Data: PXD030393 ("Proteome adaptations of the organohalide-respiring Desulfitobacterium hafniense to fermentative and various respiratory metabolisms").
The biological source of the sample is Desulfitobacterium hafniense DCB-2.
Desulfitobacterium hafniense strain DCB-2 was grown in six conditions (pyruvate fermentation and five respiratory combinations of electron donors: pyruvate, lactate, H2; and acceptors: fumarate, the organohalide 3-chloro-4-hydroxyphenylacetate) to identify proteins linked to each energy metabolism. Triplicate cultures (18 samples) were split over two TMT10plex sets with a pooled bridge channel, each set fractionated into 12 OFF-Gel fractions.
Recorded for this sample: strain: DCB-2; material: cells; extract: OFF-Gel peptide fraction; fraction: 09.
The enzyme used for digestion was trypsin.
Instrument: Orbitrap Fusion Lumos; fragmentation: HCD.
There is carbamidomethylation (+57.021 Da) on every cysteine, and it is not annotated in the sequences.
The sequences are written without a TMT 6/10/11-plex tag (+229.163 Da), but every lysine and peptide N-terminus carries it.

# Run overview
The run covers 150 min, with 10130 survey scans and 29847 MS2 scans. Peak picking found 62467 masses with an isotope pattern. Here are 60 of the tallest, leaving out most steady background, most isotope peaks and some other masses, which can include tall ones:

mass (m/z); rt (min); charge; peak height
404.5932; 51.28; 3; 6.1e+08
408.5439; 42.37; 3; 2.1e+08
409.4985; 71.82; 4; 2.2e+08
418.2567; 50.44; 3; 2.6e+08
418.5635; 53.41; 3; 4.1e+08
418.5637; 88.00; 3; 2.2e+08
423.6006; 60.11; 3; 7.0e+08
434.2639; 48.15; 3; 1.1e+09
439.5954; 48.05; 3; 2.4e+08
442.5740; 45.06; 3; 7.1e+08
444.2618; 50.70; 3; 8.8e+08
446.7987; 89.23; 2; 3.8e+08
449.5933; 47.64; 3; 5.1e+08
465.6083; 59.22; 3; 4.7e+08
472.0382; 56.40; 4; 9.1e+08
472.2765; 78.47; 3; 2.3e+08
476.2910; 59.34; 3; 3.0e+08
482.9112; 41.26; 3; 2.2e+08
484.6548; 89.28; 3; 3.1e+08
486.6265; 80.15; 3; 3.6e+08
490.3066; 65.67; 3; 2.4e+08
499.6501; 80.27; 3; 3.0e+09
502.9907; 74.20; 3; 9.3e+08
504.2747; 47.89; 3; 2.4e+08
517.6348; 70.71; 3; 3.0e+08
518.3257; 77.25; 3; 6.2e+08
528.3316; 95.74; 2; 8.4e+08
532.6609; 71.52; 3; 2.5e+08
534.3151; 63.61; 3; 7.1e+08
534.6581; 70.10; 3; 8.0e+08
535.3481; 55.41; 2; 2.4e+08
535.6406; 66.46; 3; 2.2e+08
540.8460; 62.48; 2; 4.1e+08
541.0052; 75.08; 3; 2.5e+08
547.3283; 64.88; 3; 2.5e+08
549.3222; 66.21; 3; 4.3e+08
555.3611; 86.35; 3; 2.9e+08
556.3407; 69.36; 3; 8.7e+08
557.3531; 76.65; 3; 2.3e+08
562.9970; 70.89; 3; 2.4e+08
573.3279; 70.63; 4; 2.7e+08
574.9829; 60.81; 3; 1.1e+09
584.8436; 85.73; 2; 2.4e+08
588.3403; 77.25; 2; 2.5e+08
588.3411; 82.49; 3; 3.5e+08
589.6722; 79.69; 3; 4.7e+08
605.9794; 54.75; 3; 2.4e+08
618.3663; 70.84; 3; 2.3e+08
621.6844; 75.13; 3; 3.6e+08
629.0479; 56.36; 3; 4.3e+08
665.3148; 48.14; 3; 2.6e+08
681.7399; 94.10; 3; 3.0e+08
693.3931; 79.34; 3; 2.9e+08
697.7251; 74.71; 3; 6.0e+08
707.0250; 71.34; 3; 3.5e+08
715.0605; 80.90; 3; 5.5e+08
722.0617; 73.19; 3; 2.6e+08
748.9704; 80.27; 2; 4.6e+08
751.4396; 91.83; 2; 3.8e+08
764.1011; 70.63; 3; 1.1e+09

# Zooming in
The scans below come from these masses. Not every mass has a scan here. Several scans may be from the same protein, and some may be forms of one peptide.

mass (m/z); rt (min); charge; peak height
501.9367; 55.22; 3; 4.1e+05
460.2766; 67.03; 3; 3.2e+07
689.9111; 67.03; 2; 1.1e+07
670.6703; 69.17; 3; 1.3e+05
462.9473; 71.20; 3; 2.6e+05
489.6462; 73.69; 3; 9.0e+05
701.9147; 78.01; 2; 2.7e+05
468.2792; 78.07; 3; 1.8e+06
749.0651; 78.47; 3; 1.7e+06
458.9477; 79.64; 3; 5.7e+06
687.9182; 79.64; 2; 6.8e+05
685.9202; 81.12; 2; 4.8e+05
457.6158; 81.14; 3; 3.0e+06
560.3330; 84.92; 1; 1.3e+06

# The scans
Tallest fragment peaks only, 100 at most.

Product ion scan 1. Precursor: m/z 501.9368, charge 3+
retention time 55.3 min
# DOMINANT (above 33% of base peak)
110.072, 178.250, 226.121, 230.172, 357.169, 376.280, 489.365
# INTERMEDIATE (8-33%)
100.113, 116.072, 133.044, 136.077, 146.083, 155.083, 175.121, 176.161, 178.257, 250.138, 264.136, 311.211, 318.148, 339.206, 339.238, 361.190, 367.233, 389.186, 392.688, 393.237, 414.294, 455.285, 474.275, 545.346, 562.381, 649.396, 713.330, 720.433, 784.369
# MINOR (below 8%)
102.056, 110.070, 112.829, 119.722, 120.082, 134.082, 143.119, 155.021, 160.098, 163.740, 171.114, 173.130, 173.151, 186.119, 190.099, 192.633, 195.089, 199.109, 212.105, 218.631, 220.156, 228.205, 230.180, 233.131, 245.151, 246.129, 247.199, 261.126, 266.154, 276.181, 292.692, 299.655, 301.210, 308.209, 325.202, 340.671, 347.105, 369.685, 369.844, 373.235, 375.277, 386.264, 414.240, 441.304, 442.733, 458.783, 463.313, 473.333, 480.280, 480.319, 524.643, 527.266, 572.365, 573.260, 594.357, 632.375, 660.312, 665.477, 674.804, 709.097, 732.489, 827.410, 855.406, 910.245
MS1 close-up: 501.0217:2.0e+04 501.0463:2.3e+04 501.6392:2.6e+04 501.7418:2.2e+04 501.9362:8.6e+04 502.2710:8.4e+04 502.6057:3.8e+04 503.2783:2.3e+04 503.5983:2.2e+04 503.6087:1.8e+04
Call: HCADAACLK
Confidence in the match: 0.99
Assigned peaks: [(376.280, "y1"), (489.365, "y2"), (649.396, "y3"), (325.202, "y3 2+"), (720.433, "y4"), (367.233, "b1"), (527.266, "b2"), (264.136, "b2 2+"), (299.655, "b3 2+"), (713.330, "b4"), (357.169, "b4 2+"), (784.369, "b5"), (392.688, "b5 2+"), (855.406, "b6"), (632.375, "y3-NH3"), (339.238, "a1"), (827.410, "a6"), (347.105, "CAD internal"), (110.072, "Imm-H"), (133.044, "Imm-C(cam)"), (230.172, "intact tag")]

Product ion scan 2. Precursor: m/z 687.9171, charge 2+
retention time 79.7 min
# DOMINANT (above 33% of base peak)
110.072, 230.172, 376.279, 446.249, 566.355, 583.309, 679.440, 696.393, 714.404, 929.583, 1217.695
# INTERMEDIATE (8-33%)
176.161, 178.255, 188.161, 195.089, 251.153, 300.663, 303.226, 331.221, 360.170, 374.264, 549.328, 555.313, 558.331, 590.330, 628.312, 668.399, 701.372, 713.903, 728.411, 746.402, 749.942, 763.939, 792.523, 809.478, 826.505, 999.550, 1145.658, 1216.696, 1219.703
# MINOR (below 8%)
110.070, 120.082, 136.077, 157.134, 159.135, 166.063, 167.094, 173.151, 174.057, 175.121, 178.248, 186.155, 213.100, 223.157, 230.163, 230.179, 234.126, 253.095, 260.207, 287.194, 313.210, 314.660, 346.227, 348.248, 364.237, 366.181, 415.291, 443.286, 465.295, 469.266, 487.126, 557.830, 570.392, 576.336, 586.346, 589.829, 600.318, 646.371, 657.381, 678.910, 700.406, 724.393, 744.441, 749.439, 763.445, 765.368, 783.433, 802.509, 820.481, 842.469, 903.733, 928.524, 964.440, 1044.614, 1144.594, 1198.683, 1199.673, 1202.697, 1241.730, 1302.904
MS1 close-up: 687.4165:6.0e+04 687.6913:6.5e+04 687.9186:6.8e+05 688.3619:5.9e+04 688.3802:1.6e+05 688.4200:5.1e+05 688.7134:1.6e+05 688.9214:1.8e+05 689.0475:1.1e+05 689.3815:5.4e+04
Call: TDHLLW(+3.99)K
Confidence in the match: 0.90
Assigned peaks: [(376.279, "y1"), (566.355, "y2"), (679.440, "y3"), (792.523, "y4"), (929.583, "y5"), (465.295, "y5 2+"), (1044.614, "y6"), (331.221, "b1"), (446.249, "b2"), (583.309, "b3"), (696.393, "b4"), (809.478, "b5"), (999.550, "b6"), (549.328, "y2-NH3"), (303.226, "a1"), (555.313, "a3"), (668.399, "a4"), (678.910, "precursor-H2O 2+"), (223.157, "HL-CO internal"), (251.153, "HL internal"), (253.095, "DH internal"), (364.237, "HLL internal"), (366.181, "DHL internal"), (110.072, "Imm-H"), (230.172, "intact tag")]

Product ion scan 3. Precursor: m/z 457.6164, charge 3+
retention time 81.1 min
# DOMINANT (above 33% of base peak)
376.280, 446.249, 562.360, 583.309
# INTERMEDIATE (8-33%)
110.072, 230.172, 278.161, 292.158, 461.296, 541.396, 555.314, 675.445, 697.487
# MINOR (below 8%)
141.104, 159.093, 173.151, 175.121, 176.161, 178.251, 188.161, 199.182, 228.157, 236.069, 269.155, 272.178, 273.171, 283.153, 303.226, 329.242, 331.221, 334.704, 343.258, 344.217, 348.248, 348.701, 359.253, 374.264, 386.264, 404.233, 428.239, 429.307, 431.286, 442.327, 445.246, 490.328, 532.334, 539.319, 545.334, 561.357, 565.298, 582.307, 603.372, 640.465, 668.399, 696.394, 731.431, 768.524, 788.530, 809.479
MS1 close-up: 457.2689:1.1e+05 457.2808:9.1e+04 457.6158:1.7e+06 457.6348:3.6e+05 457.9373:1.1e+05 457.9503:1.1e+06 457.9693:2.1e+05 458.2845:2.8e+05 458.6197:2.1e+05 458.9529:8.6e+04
Against scan 2, this peptide measures about 3.99 Da lighter. Shared peaks include scan 2's b1, b2, b3, b4, b5 and y1. Shifted by that mass: that scan's y2 to 562.360, y3 to 675.445, y4 to 788.530.
Call: TDHLLWK
Confidence in the match: 0.99
Assigned peaks: [(376.280, "y1"), (562.360, "y2"), (675.445, "y3"), (788.530, "y4"), (331.221, "b1"), (446.249, "b2"), (583.309, "b3"), (292.158, "b3 2+"), (696.394, "b4"), (348.701, "b4 2+"), (809.479, "b5"), (359.253, "y1-NH3"), (545.334, "y2-NH3"), (273.171, "y2-NH3 2+"), (428.239, "b2-H2O"), (565.298, "b3-H2O"), (283.153, "b3-H2O 2+"), (303.226, "a1"), (555.314, "a3"), (668.399, "a4"), (110.072, "Imm-H"), (159.093, "Imm-W"), (230.172, "intact tag")]

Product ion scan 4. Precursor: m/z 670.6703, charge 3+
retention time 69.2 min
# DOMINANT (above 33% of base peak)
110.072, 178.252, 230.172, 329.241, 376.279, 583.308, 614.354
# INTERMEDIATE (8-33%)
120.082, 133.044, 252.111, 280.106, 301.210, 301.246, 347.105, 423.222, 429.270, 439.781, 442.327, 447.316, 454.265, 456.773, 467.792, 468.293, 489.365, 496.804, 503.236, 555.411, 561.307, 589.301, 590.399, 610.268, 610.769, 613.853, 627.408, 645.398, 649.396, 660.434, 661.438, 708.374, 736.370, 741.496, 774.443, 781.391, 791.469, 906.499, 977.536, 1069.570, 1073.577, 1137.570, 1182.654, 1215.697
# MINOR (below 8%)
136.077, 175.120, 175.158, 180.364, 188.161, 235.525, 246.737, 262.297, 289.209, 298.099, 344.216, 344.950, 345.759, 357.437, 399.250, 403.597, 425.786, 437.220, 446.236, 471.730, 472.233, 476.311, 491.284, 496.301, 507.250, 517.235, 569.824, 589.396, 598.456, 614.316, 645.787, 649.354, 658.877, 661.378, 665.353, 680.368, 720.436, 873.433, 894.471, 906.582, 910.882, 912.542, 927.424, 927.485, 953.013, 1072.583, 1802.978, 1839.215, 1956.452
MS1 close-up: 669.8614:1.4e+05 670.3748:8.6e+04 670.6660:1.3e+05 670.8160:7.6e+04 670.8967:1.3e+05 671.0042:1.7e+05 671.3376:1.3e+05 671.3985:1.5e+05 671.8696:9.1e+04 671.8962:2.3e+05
Against scan 1, the neutral mass is about 506.20 Da heavier. Recurring here: scan 1's y1, y2, y3 and y4. Moved by the same mass, divided by the ion's charge: scan 1's b1 to 873.433 (b5 here), b2 2+ to 517.235 (b6 2+ here), b4 2+ to 610.268 (b8 2+ here), b5 2+ to 645.787 (b9 2+ here).
Call: AQCFHCADAACLK
Confidence in the match: 0.99
Assigned peaks: [(376.279, "y1"), (489.365, "y2"), (649.396, "y3"), (720.436, "y4"), (791.469, "y5"), (906.499, "y6"), (977.536, "y7"), (1137.570, "y8"), (301.210, "b1"), (429.270, "b2"), (589.301, "b3"), (736.370, "b4"), (873.433, "b5"), (437.220, "b5 2+"), (517.235, "b6 2+"), (610.268, "b8 2+"), (645.787, "b9 2+"), (774.443, "y5-NH3"), (561.307, "a3"), (708.374, "a4"), (347.105, "CAD internal"), (110.072, "Imm-H"), (120.082, "Imm-F"), (133.044, "Imm-C(cam)"), (230.172, "intact tag"), (610.769, "b8 2+ isotope")]

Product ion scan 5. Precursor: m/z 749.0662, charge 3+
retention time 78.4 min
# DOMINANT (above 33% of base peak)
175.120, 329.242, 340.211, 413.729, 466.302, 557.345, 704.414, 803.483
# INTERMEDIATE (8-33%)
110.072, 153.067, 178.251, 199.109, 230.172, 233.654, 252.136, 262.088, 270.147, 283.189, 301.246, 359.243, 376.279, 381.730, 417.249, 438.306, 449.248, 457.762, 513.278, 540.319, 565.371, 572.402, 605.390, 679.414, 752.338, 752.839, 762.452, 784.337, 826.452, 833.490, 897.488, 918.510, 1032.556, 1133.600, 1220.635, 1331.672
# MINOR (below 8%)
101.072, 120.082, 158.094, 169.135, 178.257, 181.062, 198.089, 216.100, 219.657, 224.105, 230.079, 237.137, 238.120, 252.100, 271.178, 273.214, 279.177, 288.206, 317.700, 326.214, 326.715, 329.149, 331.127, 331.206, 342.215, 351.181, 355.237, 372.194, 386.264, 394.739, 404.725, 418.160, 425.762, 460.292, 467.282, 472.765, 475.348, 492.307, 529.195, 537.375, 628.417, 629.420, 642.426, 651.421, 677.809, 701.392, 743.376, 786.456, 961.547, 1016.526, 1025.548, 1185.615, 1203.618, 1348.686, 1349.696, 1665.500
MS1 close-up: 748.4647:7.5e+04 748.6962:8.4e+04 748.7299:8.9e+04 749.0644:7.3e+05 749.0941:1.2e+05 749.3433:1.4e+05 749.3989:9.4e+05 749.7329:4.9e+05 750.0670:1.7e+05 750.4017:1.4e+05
Call: VHVNM(+15.99)AQSTNDVFPTAIR
Confidence in the match: 0.99
Assigned peaks: [(175.120, "y1"), (288.206, "y2"), (359.243, "y3"), (460.292, "y4"), (557.345, "y5"), (279.177, "y5 2+"), (704.414, "y6"), (803.483, "y7"), (918.510, "y8"), (1032.556, "y9"), (1133.600, "y10"), (1220.635, "y11"), (1348.686, "y12"), (329.242, "b1"), (466.302, "b2"), (233.654, "b2 2+"), (565.371, "b3"), (283.189, "b3 2+"), (679.414, "b4"), (340.211, "b4 2+"), (826.452, "b5"), (413.729, "b5 2+"), (897.488, "b6"), (449.248, "b6 2+"), (1025.548, "b7"), (513.278, "b7 2+"), (158.094, "y1-NH3"), (271.178, "y2-NH3"), (342.215, "y3-NH3"), (540.319, "y5-NH3"), (786.456, "y7-NH3"), (1203.618, "y11-NH3"), (1331.672, "y12-NH3"), (331.206, "b4-H2O 2+"), (762.452, "b5-CH4SO"), (404.725, "b5-H2O 2+"), (833.490, "b6-CH4SO"), (961.547, "b7-CH4SO"), (301.246, "a1"), (438.306, "a2"), (537.375, "a3"), (651.421, "a4"), (198.089, "QS-H2O internal"), (199.109, "PT internal"), (216.100, "QS internal"), (230.079, "ND internal"), (237.137, "HV internal"), (252.136, "PTA-H2O internal"), (262.088, "NM(+15.99) internal"), (270.147, "PTA internal"), (329.149, "NDV internal"), (331.127, "TND internal"), (351.181, "HVN internal"), (418.160, "STND internal"), (101.072, "Imm-Q"), (110.072, "Imm-H"), (120.082, "Imm-F"), (230.172, "intact tag"), (1349.696, "y12 isotope")]

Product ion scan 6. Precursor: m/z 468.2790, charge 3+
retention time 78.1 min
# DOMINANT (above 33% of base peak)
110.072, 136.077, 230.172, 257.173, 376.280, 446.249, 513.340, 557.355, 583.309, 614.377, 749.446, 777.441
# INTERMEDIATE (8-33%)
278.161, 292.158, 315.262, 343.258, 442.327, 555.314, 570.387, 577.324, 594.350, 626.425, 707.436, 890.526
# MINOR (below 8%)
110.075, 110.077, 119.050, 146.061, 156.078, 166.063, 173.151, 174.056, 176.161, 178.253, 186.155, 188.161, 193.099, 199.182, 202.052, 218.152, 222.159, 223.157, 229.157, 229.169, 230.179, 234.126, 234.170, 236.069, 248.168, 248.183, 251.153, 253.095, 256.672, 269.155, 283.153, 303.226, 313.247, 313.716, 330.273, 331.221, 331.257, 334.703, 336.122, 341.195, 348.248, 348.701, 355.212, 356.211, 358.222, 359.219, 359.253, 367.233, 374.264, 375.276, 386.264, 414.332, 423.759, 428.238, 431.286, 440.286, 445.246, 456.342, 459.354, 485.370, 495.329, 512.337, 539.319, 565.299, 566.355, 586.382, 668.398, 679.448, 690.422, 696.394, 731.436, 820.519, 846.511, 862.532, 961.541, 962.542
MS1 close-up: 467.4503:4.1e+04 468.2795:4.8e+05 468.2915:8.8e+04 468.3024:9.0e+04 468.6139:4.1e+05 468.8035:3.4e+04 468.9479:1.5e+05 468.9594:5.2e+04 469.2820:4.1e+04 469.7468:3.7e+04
Relative to scan 3, the neutral mass is about 31.99 Da heavier. Recurring here: that scan's b1, b2, b3, b3 2+, b4, b4 2+ and y1. Shifted by that mass: that scan's y2 to 594.350, y3 to 707.436, y4 to 820.519.
Call: TDHLLW(+31.99)K
Confidence in the match: 0.90
Assigned peaks: [(376.280, "y1"), (594.350, "y2"), (707.436, "y3"), (820.519, "y4"), (331.221, "b1"), (446.249, "b2"), (583.309, "b3"), (292.158, "b3 2+"), (696.394, "b4"), (348.701, "b4 2+"), (359.253, "y1-NH3"), (577.324, "y2-NH3"), (428.238, "b2-H2O"), (565.299, "b3-H2O"), (283.153, "b3-H2O 2+"), (303.226, "a1"), (555.314, "a3"), (668.398, "a4"), (445.246, "LLW(+31.99) internal"), (110.072, "Imm-H"), (230.172, "intact tag")]

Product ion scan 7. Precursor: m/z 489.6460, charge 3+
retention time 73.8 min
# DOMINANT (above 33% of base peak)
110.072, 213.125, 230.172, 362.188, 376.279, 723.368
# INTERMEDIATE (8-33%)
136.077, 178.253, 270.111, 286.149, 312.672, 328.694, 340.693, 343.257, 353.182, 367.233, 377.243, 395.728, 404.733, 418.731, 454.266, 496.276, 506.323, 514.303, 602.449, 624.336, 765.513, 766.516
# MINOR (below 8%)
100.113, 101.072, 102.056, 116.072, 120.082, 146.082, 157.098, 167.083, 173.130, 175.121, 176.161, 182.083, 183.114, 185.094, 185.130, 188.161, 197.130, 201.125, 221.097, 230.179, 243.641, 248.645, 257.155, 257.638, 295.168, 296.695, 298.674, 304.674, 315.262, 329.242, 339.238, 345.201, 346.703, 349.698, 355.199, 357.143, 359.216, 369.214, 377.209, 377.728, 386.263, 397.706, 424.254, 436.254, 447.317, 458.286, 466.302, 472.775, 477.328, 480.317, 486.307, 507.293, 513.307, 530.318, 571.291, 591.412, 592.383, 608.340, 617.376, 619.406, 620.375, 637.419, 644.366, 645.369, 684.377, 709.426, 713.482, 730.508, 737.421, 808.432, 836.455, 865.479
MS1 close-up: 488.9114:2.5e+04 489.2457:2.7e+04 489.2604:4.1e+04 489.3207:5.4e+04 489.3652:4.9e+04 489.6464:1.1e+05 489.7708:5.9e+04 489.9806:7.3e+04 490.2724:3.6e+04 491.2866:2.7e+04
Call: HEQLQLIK
Confidence in the match: 0.98
Assigned peaks: [(376.279, "y1"), (602.449, "y3"), (730.508, "y4"), (367.233, "b1"), (496.276, "b2"), (248.645, "b2 2+"), (624.336, "b3"), (312.672, "b3 2+"), (737.421, "b4"), (369.214, "b4 2+"), (865.479, "b5"), (713.482, "y4-NH3"), (339.238, "a1"), (709.426, "a4"), (101.072, "Imm-Q"), (102.056, "Imm-E"), (110.072, "Imm-H"), (230.172, "intact tag")]

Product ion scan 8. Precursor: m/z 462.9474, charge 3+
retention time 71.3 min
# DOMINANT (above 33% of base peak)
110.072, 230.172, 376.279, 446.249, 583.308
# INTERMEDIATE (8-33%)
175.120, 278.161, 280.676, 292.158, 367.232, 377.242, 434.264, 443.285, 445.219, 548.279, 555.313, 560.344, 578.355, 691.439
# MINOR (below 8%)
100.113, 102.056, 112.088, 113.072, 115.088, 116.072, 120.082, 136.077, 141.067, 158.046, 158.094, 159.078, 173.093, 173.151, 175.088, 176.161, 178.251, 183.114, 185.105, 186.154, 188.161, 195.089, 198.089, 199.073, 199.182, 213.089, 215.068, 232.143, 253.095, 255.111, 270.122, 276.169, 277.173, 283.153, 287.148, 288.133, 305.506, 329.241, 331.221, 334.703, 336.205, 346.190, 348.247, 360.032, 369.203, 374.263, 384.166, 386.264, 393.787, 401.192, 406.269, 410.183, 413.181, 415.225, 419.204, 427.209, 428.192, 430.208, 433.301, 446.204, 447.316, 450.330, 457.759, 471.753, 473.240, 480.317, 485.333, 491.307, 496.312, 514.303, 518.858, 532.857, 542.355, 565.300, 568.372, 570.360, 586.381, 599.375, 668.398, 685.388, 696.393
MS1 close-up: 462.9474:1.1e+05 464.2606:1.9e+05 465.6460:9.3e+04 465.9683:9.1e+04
Relative to scan 3, the neutral mass is about 15.99 Da heavier. Recurring here: scan 3's b1, b2, b3, b3 2+, b4 and y1. Shifted by that mass: scan 3's y2 to 578.355, y3 to 691.439.
Call: TDHLLW(+15.99)K
Confidence in the match: 0.90
Assigned peaks: [(376.279, "y1"), (578.355, "y2"), (691.439, "y3"), (331.221, "b1"), (446.249, "b2"), (583.308, "b3"), (292.158, "b3 2+"), (696.393, "b4"), (560.344, "y2-H2O"), (565.300, "b3-H2O"), (283.153, "b3-H2O 2+"), (555.313, "a3"), (668.398, "a4"), (253.095, "DH internal"), (110.072, "Imm-H"), (230.172, "intact tag")]

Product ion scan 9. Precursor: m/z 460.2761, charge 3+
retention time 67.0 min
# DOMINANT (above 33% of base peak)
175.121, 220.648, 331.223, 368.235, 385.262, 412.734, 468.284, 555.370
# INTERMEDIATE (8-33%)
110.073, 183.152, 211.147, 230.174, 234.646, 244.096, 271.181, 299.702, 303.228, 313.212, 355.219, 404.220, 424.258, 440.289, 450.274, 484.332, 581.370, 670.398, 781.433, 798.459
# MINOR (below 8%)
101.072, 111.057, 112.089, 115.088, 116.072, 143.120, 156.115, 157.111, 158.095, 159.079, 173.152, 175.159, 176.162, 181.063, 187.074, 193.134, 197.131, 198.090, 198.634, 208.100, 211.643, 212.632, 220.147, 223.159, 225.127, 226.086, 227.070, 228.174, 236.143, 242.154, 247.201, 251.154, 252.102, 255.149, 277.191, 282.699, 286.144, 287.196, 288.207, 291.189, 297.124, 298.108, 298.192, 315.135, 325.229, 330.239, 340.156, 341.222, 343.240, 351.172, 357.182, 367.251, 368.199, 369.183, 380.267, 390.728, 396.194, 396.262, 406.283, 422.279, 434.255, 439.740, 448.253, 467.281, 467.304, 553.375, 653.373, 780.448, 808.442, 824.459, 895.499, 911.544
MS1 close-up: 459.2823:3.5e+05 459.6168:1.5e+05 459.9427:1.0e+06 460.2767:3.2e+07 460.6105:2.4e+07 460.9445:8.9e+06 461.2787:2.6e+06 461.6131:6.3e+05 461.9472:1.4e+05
Call: THLQDAVPIR
Confidence in the match: 0.99
Assigned peaks: [(175.121, "y1"), (288.207, "y2"), (385.262, "y3"), (193.134, "y3 2+"), (484.332, "y4"), (555.370, "y5"), (670.398, "y6"), (798.459, "y7"), (911.544, "y8"), (331.223, "b1"), (468.284, "b2"), (234.646, "b2 2+"), (581.370, "b3"), (291.189, "b3 2+"), (355.219, "b4 2+"), (824.459, "b5"), (412.734, "b5 2+"), (895.499, "b6"), (448.253, "b6 2+"), (157.111, "y1-H2O"), (158.095, "y1-NH3"), (271.181, "y2-NH3"), (367.251, "y3-H2O"), (368.235, "y3-NH3"), (467.304, "y4-NH3"), (653.373, "y6-NH3"), (780.448, "y7-H2O"), (781.433, "y7-NH3"), (390.728, "y7-H2O 2+"), (450.274, "b2-H2O"), (404.220, "b5-NH3 2+"), (439.740, "b6-NH3 2+"), (303.228, "a1"), (440.289, "a2"), (553.375, "a3"), (159.079, "DA-CO internal"), (183.152, "PI-CO internal"), (187.074, "DA internal"), (197.131, "VP internal"), (211.147, "PI internal"), (223.159, "HL-CO internal"), (242.154, "LQ internal"), (244.096, "QD internal"), (251.154, "HL internal"), (286.144, "DAV internal"), (315.135, "QDA internal"), (357.182, "LQD internal"), (101.072, "Imm-Q"), (110.073, "Imm-H"), (112.089, "Imm-R-NH3"), (230.174, "intact tag")]

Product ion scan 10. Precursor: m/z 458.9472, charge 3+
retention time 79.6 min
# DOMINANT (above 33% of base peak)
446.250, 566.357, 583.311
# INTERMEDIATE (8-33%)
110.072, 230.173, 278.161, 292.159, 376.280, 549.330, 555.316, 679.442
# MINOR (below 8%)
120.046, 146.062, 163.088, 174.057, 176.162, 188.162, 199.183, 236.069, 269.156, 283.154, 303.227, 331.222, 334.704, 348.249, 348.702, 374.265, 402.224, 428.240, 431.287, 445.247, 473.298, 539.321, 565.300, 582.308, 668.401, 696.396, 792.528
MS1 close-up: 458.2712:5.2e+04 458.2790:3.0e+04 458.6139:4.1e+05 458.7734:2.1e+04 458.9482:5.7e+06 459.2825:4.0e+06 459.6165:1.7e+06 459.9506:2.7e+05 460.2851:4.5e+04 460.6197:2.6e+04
The same neutral mass as scan 2, at another charge and at about the same time. Recurring here: that scan's b1, b2, b3, b4, y1, y2, y3 and y4.
Call: TDHLLW(+3.99)K
Confidence in the match: 0.90
Assigned peaks: [(376.280, "y1"), (566.357, "y2"), (679.442, "y3"), (792.528, "y4"), (331.222, "b1"), (446.250, "b2"), (583.311, "b3"), (292.159, "b3 2+"), (696.396, "b4"), (348.702, "b4 2+"), (549.330, "y2-NH3"), (428.240, "b2-H2O"), (565.300, "b3-H2O"), (283.154, "b3-H2O 2+"), (303.227, "a1"), (555.316, "a3"), (668.401, "a4"), (110.072, "Imm-H"), (230.173, "intact tag")]

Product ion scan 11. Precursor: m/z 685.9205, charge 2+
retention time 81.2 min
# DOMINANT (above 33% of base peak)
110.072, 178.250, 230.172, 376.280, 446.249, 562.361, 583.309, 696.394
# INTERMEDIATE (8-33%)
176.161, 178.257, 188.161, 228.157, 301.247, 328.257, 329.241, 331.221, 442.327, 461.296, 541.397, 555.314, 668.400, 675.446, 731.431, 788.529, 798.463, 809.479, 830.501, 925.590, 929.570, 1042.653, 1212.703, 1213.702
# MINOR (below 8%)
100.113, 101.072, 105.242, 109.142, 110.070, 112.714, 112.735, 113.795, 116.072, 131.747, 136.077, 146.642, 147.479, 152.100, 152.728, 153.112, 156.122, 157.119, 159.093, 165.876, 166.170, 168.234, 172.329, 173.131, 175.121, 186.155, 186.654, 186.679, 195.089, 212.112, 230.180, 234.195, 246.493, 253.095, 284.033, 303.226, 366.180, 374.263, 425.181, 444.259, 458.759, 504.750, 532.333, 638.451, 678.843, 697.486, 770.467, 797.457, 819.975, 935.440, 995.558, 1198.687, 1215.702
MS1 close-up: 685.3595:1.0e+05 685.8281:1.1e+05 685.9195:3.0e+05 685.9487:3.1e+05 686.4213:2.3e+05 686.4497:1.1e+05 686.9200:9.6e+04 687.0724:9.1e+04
Same neutral mass as scan 3, in a different charge state and at about the same time. The peaks in common include that scan's b2, b3, b4, b5, y1, y2, y3 and y4.
Call: TDHLLWK
Confidence in the match: 0.99
Assigned peaks: [(376.280, "y1"), (562.361, "y2"), (675.446, "y3"), (788.529, "y4"), (925.590, "y5"), (331.221, "b1"), (446.249, "b2"), (583.309, "b3"), (696.394, "b4"), (809.479, "b5"), (995.558, "b6"), (303.226, "a1"), (555.314, "a3"), (668.400, "a4"), (253.095, "DH internal"), (366.180, "DHL internal"), (110.072, "Imm-H"), (159.093, "Imm-W"), (230.172, "intact tag")]

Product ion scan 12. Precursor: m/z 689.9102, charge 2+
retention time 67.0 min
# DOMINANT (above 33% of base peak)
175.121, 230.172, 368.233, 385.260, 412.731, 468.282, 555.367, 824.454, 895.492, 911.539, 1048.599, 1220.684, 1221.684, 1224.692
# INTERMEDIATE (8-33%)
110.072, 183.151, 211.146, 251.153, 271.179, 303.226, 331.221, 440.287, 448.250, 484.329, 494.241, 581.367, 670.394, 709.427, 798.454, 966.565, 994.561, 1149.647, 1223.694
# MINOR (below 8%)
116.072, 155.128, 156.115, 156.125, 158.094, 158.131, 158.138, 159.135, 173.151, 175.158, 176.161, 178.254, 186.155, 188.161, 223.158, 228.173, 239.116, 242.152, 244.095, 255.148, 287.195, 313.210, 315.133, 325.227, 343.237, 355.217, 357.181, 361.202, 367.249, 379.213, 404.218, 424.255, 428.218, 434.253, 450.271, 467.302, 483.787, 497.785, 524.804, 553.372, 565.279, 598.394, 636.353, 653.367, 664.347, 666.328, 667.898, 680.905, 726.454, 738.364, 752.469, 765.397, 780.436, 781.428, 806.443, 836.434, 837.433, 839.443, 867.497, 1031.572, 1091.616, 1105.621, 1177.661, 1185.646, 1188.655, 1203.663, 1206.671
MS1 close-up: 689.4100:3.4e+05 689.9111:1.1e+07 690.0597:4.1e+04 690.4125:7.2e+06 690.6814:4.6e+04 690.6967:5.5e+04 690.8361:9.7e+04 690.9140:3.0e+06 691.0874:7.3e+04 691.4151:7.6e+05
Same neutral mass as scan 9, at another charge and at about the same time. Shared peaks include that scan's b6 2+, y1, y3, y4, y5, y6, y7 and y8.
Call: THLQDAVPIR
Confidence in the match: 0.99
Assigned peaks: [(175.121, "y1"), (385.260, "y3"), (484.329, "y4"), (555.367, "y5"), (670.394, "y6"), (798.454, "y7"), (911.539, "y8"), (1048.599, "y9"), (524.804, "y9 2+"), (331.221, "b1"), (468.282, "b2"), (581.367, "b3"), (709.427, "b4"), (824.454, "b5"), (412.731, "b5 2+"), (895.492, "b6"), (448.250, "b6 2+"), (994.561, "b7"), (497.785, "b7 2+"), (1091.616, "b8"), (158.094, "y1-NH3"), (271.179, "y2-NH3"), (367.249, "y3-H2O"), (368.233, "y3-NH3"), (467.302, "y4-NH3"), (653.367, "y6-NH3"), (781.428, "y7-NH3"), (1031.572, "y9-NH3"), (450.271, "b2-H2O"), (806.443, "b5-H2O"), (404.218, "b5-NH3 2+"), (303.226, "a1"), (440.287, "a2"), (553.372, "a3"), (867.497, "a6"), (966.565, "a7"), (680.905, "precursor-H2O 2+"), (183.151, "PI-CO internal"), (211.146, "PI internal"), (223.158, "HL-CO internal"), (242.152, "LQ internal"), (244.095, "QD internal"), (251.153, "HL internal"), (315.133, "QDA internal"), (357.181, "LQD internal"), (379.213, "HLQ internal"), (428.218, "LQDA internal"), (494.241, "HLQD internal"), (110.072, "Imm-H"), (230.172, "intact tag")]

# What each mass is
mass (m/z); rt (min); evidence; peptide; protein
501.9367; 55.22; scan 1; HCADAACLK; 4Fe-4S ferredoxin iron-sulfur binding domain protein (B8FUK5)
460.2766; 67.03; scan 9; THLQDAVPIR; Aspartate ammonia-lyase (B8FVF8)
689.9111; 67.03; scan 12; THLQDAVPIR; Aspartate ammonia-lyase (B8FVF8)
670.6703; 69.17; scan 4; AQCFHCADAACLK; 4Fe-4S ferredoxin iron-sulfur binding domain protein (B8FUK5)
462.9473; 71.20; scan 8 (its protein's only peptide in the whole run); TDHLLW(+15.99)K; Methyl-accepting chemotaxis sensory transducer (B8FVN3) (rests on one peptide)
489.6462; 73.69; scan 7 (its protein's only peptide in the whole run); HEQLQLIK; Transcriptional regulator, ArsR family (B8FS28) (rests on one peptide)
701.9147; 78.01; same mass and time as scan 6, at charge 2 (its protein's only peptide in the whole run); TDHLLW(+31.99)K; Methyl-accepting chemotaxis sensory transducer (B8FVN3) (rests on one peptide)
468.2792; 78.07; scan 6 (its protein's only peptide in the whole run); TDHLLW(+31.99)K; Methyl-accepting chemotaxis sensory transducer (B8FVN3) (rests on one peptide)
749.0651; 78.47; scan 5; VHVNM(+15.99)AQSTNDVFPTAIR; Aspartate ammonia-lyase (B8FVF8)
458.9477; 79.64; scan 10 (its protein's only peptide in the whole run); TDHLLW(+3.99)K; Methyl-accepting chemotaxis sensory transducer (B8FVN3) (rests on one peptide)
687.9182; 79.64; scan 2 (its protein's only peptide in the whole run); TDHLLW(+3.99)K; Methyl-accepting chemotaxis sensory transducer (B8FVN3) (rests on one peptide)
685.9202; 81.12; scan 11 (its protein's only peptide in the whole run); TDHLLWK; Methyl-accepting chemotaxis sensory transducer (B8FVN3) (rests on one peptide)
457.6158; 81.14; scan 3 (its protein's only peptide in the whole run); TDHLLWK; Methyl-accepting chemotaxis sensory transducer (B8FVN3) (rests on one peptide)
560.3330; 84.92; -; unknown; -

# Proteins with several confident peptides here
- Scans 1 and 4: 2 peptides of 4Fe-4S ferredoxin iron-sulfur binding domain protein (Dhaf_4270, B8FUK5). These scans cover residues 72-84 of its 271 residues.
- Scans 5, 9 and 12: 2 peptides of Aspartate ammonia-lyase (Dhaf_4355, B8FVF8). These scans cover residues 129-146 and 183-192 of its 474 residues.